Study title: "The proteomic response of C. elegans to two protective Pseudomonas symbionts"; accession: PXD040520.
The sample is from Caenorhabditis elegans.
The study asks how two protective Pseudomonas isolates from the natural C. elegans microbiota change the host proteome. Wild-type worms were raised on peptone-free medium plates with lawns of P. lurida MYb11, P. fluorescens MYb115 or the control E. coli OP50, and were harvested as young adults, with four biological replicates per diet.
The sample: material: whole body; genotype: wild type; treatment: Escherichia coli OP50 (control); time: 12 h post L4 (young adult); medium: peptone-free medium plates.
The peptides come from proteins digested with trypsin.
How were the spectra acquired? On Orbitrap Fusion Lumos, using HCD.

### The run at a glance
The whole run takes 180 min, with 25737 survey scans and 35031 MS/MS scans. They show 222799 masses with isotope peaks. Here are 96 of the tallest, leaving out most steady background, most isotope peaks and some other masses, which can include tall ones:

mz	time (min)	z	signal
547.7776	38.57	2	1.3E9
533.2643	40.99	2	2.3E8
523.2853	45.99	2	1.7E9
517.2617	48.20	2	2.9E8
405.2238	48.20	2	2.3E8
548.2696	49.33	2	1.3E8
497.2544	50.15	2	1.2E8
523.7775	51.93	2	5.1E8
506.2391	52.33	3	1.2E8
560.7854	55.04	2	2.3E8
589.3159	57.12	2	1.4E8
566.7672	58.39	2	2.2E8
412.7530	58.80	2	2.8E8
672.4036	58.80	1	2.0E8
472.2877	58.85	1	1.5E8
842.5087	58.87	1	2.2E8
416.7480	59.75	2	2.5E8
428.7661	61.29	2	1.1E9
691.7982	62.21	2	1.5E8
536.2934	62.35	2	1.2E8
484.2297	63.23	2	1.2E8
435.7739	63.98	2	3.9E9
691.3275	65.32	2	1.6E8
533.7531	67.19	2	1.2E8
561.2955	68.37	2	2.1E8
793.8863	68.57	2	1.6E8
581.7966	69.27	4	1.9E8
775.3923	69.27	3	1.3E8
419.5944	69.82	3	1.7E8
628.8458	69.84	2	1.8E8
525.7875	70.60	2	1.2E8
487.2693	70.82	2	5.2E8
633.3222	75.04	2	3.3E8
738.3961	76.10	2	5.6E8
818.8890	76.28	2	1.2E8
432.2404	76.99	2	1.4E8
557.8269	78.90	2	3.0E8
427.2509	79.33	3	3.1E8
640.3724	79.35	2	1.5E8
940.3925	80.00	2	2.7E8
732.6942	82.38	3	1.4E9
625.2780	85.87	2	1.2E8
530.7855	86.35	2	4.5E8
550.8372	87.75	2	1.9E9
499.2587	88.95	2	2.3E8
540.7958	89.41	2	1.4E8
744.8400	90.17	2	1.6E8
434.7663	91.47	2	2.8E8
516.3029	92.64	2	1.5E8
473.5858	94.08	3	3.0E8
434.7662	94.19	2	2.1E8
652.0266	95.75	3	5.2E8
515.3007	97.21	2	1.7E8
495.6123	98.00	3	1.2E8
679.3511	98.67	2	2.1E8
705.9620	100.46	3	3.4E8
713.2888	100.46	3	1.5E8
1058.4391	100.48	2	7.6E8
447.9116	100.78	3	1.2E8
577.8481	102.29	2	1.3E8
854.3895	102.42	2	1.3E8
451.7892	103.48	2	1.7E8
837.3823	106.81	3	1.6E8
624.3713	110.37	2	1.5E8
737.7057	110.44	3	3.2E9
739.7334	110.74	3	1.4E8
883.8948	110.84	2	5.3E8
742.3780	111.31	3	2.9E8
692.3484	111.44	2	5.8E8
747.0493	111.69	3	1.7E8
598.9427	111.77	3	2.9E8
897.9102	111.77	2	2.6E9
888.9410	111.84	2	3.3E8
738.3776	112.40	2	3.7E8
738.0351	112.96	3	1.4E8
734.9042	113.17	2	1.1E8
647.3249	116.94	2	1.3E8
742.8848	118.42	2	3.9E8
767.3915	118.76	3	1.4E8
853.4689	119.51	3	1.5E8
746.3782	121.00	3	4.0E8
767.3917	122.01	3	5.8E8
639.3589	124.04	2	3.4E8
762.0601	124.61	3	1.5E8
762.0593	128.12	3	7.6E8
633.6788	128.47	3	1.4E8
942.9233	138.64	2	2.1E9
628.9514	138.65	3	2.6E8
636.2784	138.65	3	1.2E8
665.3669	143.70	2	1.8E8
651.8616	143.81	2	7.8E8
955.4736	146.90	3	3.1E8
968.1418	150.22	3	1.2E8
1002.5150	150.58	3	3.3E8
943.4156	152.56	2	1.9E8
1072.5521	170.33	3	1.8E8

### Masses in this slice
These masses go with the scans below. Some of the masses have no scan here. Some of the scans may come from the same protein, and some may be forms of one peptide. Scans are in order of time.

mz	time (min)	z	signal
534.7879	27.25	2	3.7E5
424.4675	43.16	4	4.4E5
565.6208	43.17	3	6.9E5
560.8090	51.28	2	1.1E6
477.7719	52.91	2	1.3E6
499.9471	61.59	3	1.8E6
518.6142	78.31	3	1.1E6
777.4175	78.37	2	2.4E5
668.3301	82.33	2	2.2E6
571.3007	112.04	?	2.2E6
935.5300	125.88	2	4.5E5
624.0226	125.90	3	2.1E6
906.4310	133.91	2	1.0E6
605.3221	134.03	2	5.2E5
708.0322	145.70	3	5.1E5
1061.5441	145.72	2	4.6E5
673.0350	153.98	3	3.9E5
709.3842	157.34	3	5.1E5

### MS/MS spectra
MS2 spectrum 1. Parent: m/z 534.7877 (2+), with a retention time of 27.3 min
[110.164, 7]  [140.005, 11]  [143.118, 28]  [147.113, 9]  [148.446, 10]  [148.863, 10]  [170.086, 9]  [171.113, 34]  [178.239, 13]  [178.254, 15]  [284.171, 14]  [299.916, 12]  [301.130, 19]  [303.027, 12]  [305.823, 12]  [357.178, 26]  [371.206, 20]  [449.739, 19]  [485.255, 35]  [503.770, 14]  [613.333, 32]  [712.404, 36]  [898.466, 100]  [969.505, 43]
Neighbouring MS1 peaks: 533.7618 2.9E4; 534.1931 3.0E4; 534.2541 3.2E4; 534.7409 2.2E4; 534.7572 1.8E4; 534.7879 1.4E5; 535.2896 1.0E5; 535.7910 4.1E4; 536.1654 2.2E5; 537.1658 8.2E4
Potential peptides:
1. VAGEVIESHK 99%
From: Calponin-homology (CH) domain-containing protein (fln-1, U4PBJ9)
Matched peaks: 147.113 = y1 +K | 284.171 = y2 +H | 371.206 = y3 +S | 613.333 = y5 +IE | 712.404 = y6 +V | 898.466 = y8 +GE | 449.739 = y8(2+) | 969.505 = y9 +A | 485.255 = y9(2+) | 171.113 = b2 +VA | 357.178 = b4 +GE | 143.118 = a2

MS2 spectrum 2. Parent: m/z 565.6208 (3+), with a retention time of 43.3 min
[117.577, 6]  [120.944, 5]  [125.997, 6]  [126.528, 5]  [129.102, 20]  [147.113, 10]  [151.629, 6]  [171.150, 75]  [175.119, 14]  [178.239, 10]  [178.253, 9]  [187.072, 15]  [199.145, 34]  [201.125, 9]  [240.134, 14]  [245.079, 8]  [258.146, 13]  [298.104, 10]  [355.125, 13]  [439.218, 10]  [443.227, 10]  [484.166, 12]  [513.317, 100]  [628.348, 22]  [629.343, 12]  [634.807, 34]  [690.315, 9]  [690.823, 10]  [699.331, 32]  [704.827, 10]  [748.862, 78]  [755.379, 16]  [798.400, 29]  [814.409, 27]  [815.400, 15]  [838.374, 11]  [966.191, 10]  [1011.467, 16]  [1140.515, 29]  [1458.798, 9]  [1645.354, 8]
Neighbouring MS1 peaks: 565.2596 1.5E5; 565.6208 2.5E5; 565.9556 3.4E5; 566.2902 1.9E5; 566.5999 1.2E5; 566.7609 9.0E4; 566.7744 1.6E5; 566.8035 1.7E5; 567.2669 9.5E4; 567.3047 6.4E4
Potential peptides:
1. VVVEKEDDVDKYEK 99%
From: Calponin-homology (CH) domain-containing protein (fln-1, U4PBJ9)
Matched peaks: 147.113 = y1 +K | 439.218 = y3 +YE | 1011.467 = y8 | 1140.515 = y9 +E | 634.807 = y10(2+) +K | 699.331 = y11(2+) +E | 748.862 = y12(2+) +V | 798.400 = y13(2+) +V | 199.145 = b2 +VV | 129.102 = y1-18 | 258.146 = y2-18 | 690.315 = y11-18(2+) | 690.823 = y11-17(2+) | 171.150 = a2 | 245.079 = ED internal

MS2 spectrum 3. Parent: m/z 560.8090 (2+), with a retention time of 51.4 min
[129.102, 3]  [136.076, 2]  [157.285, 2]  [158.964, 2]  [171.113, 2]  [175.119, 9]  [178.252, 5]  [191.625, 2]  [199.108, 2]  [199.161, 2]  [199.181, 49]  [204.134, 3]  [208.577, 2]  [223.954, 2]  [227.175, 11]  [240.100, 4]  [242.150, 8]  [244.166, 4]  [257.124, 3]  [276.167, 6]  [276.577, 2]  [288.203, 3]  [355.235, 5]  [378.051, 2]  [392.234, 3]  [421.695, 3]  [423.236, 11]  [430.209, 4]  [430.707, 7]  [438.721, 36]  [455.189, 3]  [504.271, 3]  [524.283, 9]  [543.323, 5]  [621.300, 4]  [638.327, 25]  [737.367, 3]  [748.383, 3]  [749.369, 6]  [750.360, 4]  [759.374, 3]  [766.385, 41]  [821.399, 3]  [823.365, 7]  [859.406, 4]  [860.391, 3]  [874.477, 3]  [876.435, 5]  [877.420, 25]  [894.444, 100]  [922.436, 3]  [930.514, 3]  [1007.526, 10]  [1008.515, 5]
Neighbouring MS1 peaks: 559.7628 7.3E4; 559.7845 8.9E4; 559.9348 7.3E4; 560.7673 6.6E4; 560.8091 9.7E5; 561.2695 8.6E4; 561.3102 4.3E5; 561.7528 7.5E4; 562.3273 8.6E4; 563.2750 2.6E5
Potential peptides:
1. IIQQNTFTR 99%
From: Calponin-homology (CH) domain-containing protein (fln-1, U4PBJ9)
Matched peaks: 175.119 = y1 +R | 276.167 = y2 +T | 423.236 = y3 +F | 524.283 = y4 +T | 638.327 = y5 +N | 766.385 = y6 +Q | 894.444 = y7 +Q | 1007.526 = y8 +I | 504.271 = y8(2+) | 227.175 = b2 +II | 355.235 = b3 +Q | 621.300 = y5-17 | 876.435 = y7-18 | 877.420 = y7-17 | 438.721 = y7-18(2+) | 199.181 = a2 | 242.150 = IQ internal | 257.124 = QQ internal

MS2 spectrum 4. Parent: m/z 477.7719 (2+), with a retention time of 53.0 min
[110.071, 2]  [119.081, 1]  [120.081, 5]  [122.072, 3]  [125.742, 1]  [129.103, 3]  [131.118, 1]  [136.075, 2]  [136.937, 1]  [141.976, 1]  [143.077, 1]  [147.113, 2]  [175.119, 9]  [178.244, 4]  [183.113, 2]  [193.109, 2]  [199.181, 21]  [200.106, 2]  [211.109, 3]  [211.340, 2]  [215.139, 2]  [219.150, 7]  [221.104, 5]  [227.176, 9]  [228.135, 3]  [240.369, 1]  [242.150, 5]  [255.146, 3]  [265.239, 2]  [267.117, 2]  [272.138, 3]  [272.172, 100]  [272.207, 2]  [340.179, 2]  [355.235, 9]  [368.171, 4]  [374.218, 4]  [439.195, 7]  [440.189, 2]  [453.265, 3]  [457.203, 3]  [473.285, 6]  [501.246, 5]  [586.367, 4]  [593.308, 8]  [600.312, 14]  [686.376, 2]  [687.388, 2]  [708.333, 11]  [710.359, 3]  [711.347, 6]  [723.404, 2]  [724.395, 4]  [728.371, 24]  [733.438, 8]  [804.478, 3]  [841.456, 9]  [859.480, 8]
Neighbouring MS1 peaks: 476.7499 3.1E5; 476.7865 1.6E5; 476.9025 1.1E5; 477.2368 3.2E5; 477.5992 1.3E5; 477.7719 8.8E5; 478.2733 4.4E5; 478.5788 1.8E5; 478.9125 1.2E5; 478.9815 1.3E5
Potential peptides:
1. ILQVNDPR 99%
From: Calponin-homology (CH) domain-containing protein (fln-1, U4PBJ9)
Matched peaks: 175.119 = y1 +R | 272.172 = y2 +P | 501.246 = y4 +ND | 600.312 = y5 +V | 728.371 = y6 +Q | 841.456 = y7 +L | 227.176 = b2 +IL | 355.235 = b3 +Q | 255.146 = y2-17 | 710.359 = y6-18 | 711.347 = y6-17 | 199.181 = a2 | 228.135 = QV internal | 242.150 = LQ internal | 457.203 = QVND internal

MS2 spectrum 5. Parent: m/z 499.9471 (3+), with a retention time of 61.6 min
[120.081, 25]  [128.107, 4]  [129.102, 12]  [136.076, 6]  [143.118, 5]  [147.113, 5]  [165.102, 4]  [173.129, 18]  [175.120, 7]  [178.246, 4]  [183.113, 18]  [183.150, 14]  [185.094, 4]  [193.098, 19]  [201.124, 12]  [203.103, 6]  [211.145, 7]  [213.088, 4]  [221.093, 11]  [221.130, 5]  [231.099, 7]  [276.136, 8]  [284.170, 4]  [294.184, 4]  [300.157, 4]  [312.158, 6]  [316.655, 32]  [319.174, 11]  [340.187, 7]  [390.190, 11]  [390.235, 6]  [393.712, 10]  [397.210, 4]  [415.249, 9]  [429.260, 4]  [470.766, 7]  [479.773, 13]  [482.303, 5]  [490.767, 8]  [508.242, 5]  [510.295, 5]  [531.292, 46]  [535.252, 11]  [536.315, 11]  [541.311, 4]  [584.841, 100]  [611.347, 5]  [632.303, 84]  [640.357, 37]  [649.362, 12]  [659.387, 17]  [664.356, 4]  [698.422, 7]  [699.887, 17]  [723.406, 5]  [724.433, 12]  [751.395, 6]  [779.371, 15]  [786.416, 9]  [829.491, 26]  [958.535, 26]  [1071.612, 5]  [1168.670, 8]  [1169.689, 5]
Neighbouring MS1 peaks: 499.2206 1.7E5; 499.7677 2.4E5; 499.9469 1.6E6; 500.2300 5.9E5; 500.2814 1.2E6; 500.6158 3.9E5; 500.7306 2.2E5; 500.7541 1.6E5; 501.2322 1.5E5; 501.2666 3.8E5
Potential peptides:
1. VTEPIEGLKPSATR 99%
From: Calponin-homology (CH) domain-containing protein (fln-1, U4PBJ9)
Matched peaks: 175.120 = y1 +R | 531.292 = y5 | 659.387 = y6 +K | 829.491 = y8 +GL | 415.249 = y8(2+) | 958.535 = y9 +E | 479.773 = y9(2+) | 1071.612 = y10 +I | 536.315 = y10(2+) | 1168.670 = y11 +P | 584.841 = y11(2+) | 649.362 = y12(2+) +E | 699.887 = y13(2+) +T | 201.124 = b2 +VT | 165.102 = y3-18(2+) | 470.766 = y9-18(2+) | 640.357 = y12-18(2+) | 183.113 = b2-18 | 312.158 = b3-18 | 173.129 = a2 | 183.150 = PI-28 internal | 185.094 = PS internal | 203.103 = TE-28 internal | 211.145 = PI internal | 213.088 = TE-18 internal | 231.099 = TE internal | 300.157 = IEG internal | 340.187 = EPI internal | 397.210 = PIEG internal | 510.295 = PIEGL internal

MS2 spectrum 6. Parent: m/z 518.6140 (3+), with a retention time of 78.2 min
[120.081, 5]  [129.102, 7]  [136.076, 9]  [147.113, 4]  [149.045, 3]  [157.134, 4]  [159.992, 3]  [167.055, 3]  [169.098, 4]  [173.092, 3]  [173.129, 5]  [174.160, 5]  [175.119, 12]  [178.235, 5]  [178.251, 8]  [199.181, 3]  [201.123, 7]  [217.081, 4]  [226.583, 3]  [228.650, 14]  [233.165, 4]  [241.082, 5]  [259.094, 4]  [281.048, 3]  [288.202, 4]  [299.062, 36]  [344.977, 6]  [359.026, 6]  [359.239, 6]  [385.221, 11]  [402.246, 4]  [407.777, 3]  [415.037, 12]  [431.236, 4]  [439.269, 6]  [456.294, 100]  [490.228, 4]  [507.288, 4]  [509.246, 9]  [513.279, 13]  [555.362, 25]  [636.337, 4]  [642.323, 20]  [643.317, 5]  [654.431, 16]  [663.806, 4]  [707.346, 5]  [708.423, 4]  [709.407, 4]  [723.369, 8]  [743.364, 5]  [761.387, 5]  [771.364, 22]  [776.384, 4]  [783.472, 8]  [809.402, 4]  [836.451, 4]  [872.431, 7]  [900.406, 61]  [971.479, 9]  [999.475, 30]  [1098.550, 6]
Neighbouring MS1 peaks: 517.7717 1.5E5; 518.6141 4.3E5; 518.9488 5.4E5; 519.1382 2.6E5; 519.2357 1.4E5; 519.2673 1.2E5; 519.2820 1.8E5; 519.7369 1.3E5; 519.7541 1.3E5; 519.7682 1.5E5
Potential peptides:
1. RLDQEEEVVPAIR 99%
From: Calponin-homology (CH) domain-containing protein (fln-1, U4PBJ9)
Matched peaks: 175.119 = y1 +R | 288.202 = y2 +I | 359.239 = y3 +A | 456.294 = y4 +P | 228.650 = y4(2+) | 555.362 = y5 +V | 654.431 = y6 +V | 783.472 = y7 +E | 385.221 = b3 +RLD | 513.279 = b4 +Q | 642.323 = b5 +E | 771.364 = b6 +E | 900.406 = b7 +E | 999.475 = b8 +V | 1098.550 = b9 +V | 439.269 = y4-17 | 743.364 = a6 | 971.479 = a8 | 169.098 = PA internal | 241.082 = EE-18 internal | 259.094 = EE internal

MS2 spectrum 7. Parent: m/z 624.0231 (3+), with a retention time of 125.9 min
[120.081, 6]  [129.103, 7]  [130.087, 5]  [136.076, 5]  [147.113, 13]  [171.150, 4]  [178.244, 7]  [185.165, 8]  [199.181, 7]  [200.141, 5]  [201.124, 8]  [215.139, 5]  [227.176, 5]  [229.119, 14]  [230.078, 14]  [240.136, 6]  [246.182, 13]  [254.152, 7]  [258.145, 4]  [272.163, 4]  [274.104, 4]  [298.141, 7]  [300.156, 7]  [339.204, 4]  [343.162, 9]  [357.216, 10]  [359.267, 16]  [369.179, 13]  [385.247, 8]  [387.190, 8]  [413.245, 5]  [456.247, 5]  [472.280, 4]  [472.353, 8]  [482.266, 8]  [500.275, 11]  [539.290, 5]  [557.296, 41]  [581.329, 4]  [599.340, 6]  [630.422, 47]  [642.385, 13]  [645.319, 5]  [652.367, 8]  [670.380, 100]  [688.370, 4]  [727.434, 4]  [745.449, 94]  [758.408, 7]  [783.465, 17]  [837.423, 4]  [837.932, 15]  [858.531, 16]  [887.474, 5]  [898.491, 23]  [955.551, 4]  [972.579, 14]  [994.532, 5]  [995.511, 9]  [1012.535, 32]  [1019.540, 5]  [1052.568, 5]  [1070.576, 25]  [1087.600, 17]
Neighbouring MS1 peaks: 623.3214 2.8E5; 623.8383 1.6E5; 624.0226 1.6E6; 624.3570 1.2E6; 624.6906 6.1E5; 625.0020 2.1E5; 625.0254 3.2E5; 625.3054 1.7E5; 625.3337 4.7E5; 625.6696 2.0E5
Potential peptides:
1. KEVAEIIDNLDGTILVK 99%
From: Calponin-homology (CH) domain-containing protein (fln-1, U4PBJ9)
Matched peaks: 147.113 = y1 +K | 246.182 = y2 +V | 359.267 = y3 +L | 472.353 = y4 +I | 630.422 = y6 +GT | 745.449 = y7 +D | 858.531 = y8 +L | 972.579 = y9 +N | 1087.600 = y10 +D | 581.329 = y16(3+) | 258.145 = b2 +KE | 357.216 = b3 +V | 557.296 = b5 +AE | 670.380 = b6 +I | 783.465 = b7 +I | 898.491 = b8 +D | 1012.535 = b9 +N | 129.103 = y1-18 | 130.087 = y1-17 | 727.434 = y7-18 | 955.551 = y9-17 | 1070.576 = y10-17 | 240.136 = b2-18 | 339.204 = b3-18 | 539.290 = b5-18 | 652.367 = b6-18 | 994.532 = b9-18 | 995.511 = b9-17 | 642.385 = a6 | 199.181 = II-28 internal | 201.124 = EV-28 internal | 215.139 = TI internal | 227.176 = II internal | 229.119 = EV internal | 230.078 = DN internal | 254.152 = GTI-18 internal | 272.163 = GTI internal | 274.104 = DGT internal | 300.156 = EVA internal | 343.162 = IDN internal | 385.247 = GTIL internal | 387.190 = LDGT internal | 456.247 = IIDN internal

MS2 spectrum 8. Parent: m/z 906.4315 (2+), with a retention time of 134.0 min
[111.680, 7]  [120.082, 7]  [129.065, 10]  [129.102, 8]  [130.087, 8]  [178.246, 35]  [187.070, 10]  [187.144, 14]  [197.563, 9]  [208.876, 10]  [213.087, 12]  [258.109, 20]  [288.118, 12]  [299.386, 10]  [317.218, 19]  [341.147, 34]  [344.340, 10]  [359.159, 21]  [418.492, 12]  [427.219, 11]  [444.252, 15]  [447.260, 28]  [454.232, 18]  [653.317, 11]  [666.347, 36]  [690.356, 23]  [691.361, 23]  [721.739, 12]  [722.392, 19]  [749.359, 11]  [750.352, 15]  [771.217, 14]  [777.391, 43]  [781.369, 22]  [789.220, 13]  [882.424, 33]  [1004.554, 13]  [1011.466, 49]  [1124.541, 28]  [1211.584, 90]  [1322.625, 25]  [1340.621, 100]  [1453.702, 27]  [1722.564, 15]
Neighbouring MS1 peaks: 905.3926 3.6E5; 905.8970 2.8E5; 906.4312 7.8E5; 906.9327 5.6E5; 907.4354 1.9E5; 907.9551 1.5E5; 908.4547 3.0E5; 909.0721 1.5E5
Potential peptides:
1. AGETIESLETDFSDGLK 99%
From: Calponin-homology (CH) domain-containing protein (fln-1, U4PBJ9)
Matched peaks: 317.218 = y3 +GLK | 666.347 = y6 +FSD | 781.369 = y7 +D | 882.424 = y8 +T | 1011.466 = y9 +E | 1124.541 = y10 +L | 1211.584 = y11 +S | 1340.621 = y12 +E | 1453.702 = y13 +I | 129.065 = b2 +AG | 258.109 = b3 +E | 359.159 = b4 +T | 129.102 = y1-18 | 130.087 = y1-17 | 1322.625 = y12-18 | 341.147 = b4-18 | 454.232 = b5-18 | 187.070 = GE internal | 288.118 = GET internal | 120.082 = imm. F

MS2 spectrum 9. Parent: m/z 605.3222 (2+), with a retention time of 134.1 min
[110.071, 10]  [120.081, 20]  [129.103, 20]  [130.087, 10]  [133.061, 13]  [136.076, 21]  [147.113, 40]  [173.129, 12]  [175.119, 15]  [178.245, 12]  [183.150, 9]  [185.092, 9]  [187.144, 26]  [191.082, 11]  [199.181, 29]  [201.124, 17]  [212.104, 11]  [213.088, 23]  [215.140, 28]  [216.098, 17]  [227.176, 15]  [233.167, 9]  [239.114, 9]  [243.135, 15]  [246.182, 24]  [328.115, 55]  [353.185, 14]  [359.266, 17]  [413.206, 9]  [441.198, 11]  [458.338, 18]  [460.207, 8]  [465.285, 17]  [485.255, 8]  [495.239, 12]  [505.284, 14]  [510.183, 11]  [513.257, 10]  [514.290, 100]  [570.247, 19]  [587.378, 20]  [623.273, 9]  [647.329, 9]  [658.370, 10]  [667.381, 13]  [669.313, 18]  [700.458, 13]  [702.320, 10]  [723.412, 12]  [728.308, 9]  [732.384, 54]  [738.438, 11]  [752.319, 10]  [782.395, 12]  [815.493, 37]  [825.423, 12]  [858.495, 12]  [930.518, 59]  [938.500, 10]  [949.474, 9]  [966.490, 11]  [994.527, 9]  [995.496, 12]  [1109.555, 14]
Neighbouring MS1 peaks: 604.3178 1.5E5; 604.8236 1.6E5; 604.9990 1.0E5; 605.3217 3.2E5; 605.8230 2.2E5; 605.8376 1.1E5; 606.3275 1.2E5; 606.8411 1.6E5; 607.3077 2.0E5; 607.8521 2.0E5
Potential peptides:
1. (-17.03)-QAPDDLEVLVK 99%
From: Calponin-homology (CH) domain-containing protein (fln-1, U4PBJ9)
Matched peaks: 147.113 = y1 +K | 246.182 = y2 +V | 359.266 = y3 +L | 458.338 = y4 +V | 587.378 = y5 +E | 700.458 = y6 +L | 815.493 = y7 +D | 930.518 = y8 +D | 514.290 = y9(2+) +P | 510.183 = b5 | 623.273 = b6 +L | 752.319 = b7 +E | 129.103 = y1-18 | 130.087 = y1-17 | 505.284 = y9-18(2+) | 328.115 = PDD internal | 441.198 = PDDL internal | 570.247 = PDDLE internal | 669.313 = PDDLEV internal

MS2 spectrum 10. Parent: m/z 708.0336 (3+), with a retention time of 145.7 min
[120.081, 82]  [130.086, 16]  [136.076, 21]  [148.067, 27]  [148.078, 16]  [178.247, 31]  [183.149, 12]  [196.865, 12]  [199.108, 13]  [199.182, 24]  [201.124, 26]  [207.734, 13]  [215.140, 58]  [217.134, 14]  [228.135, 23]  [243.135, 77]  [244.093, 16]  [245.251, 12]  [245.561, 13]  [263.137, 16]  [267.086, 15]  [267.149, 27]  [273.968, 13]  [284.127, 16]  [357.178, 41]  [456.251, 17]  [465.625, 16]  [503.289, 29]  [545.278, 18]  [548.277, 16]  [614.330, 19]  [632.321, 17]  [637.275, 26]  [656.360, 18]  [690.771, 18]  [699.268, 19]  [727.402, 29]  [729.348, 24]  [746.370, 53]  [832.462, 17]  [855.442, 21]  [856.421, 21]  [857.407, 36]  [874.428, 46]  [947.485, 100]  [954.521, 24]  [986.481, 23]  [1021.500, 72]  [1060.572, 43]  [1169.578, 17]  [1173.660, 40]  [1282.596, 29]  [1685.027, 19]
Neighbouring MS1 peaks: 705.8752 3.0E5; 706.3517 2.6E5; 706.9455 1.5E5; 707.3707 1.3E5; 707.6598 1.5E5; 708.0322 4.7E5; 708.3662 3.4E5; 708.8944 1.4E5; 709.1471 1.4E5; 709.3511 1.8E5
Potential peptides:
1. LENVSLALNFFQNEENIK 99%
From: Calponin-homology (CH) domain-containing protein (fln-1, U4PBJ9)
Matched peaks: 503.289 = y4 | 632.321 = y5 +E | 746.370 = y6 +N | 874.428 = y7 +Q | 1021.500 = y8 +F | 1282.596 = y10 +NF | 243.135 = b2 +LE | 357.178 = b3 +N | 456.251 = b4 +V | 656.360 = b6 +SL | 727.402 = b7 +A | 954.521 = b9 +LN | 130.086 = y1-17 | 729.348 = y6-17 | 856.421 = y7-18 | 857.407 = y7-17 | 215.140 = a2 | 201.124 = SL internal | 228.135 = LN internal | 244.093 = EN internal | 120.081 = imm. F

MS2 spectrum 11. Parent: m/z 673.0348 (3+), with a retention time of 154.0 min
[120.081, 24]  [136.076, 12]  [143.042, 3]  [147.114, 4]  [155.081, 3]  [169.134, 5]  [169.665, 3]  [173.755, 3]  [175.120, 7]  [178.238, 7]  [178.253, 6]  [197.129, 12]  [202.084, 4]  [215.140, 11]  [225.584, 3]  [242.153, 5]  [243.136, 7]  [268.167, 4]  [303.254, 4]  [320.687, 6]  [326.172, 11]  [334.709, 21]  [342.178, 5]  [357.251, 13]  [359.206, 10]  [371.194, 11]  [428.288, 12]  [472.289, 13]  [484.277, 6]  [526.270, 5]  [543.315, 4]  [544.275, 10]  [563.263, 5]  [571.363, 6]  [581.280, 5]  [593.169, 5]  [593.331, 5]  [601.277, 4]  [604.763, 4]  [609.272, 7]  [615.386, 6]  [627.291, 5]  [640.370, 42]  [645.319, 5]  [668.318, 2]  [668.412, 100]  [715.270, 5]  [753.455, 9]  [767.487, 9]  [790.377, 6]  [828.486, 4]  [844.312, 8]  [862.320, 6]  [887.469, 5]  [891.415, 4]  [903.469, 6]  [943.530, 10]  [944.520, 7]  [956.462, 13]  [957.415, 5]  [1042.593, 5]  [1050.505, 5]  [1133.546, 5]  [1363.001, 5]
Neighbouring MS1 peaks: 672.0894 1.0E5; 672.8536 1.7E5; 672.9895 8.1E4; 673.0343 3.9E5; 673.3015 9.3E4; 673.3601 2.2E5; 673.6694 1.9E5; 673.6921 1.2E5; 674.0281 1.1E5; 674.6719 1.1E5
Potential peptides:
1. EITPGLFEYTLIPDAPIK 99%
From: Calponin-homology (CH) domain-containing protein (fln-1, U4PBJ9)
Matched peaks: 147.114 = y1 +K | 357.251 = y3 +PI | 428.288 = y4 +A | 543.315 = y5 +D | 640.370 = y6 +P | 320.687 = y6(2+) | 753.455 = y7 +I | 944.520 = y17(2+) | 243.136 = b2 +EI | 1050.505 = b9 | 326.172 = b3-18 | 593.331 = b6-18 | 1133.546 = b10-18 | 215.140 = a2 | 268.167 = PGL internal | 544.275 = PGLFE internal | 120.081 = imm. F | 136.076 = imm. Y
Looks chimeric with: IQEILEDDFFVPVIPSR/3 at m/z 673.03, with 175.120 = y1 | 242.153 = b2 | 359.206 = y3 | 371.194 = b3 | 472.289 = y4 | 484.277 = b4 | 668.412 = y6 | 956.462 = b8

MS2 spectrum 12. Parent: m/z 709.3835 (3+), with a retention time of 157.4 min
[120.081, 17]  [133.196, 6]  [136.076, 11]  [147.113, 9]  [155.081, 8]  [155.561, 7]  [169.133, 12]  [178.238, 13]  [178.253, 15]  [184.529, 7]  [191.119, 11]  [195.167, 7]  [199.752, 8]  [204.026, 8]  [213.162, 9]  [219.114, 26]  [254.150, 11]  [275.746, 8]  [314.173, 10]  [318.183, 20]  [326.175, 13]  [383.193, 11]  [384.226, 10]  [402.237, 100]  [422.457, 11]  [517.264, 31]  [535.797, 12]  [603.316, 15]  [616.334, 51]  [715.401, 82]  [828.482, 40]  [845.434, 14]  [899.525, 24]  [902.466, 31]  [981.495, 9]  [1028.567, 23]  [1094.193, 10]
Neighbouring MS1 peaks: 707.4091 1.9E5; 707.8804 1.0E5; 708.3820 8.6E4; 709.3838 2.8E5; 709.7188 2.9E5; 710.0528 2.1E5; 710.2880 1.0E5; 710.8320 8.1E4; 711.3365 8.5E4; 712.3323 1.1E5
Potential peptides:
1. FAVVDAIEGPVEAIVVDPTGK 99%
From: Calponin-homology (CH) domain-containing protein (fln-1, U4PBJ9)
Matched peaks: 147.113 = y1 +K | 402.237 = y4 +PTG | 517.264 = y5 +D | 616.334 = y6 +V | 715.401 = y7 +V | 828.482 = y8 +I | 899.525 = y9 +A | 1028.567 = y10 +E | 219.114 = b2 +FA | 318.183 = b3 +V | 603.316 = b6 +VDA | 902.466 = b9 +IEG | 384.226 = y4-18 | 191.119 = a2 | 155.081 = GP internal | 213.162 = IV internal | 254.150 = GPV internal | 314.173 = VVD internal | 326.175 = PVE internal | 383.193 = EGPV internal | 120.081 = imm. F

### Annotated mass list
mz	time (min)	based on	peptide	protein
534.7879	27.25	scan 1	VAGEVIESHK	fln-1
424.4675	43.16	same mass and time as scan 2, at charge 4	VVVEKEDDVDKYEK	fln-1
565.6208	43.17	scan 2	VVVEKEDDVDKYEK	fln-1
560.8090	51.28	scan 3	IIQQNTFTR	fln-1
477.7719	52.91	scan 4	ILQVNDPR	fln-1
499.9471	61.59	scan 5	VTEPIEGLKPSATR	fln-1
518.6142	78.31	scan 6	RLDQEEEVVPAIR	fln-1
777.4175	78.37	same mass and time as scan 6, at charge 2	RLDQEEEVVPAIR	fln-1
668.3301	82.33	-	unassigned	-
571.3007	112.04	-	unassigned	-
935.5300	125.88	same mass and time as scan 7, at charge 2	KEVAEIIDNLDGTILVK	fln-1
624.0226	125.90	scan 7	KEVAEIIDNLDGTILVK	fln-1
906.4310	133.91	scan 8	AGETIESLETDFSDGLK	fln-1
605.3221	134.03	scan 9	(-17.03)-QAPDDLEVLVK	fln-1
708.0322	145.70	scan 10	LENVSLALNFFQNEENIK	fln-1
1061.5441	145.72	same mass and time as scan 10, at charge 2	LENVSLALNFFQNEENIK	fln-1
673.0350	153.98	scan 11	EITPGLFEYTLIPDAPIK	fln-1
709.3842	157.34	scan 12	FAVVDAIEGPVEAIVVDPTGK	fln-1

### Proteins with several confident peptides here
- Scans 1, 2, 3, 4, 5, 6, 7, 8, 9, 10, 11 and 12: 12 peptides of Calponin-homology (CH) domain-containing protein (fln-1, U4PBJ9). These scans cover residues 6-18, 26-34, 43-59, 86-103, 272-279, 377-397, 520-540, 634-647, 696-713, 1337-1350 and 1430-1446 of its 2259 residues.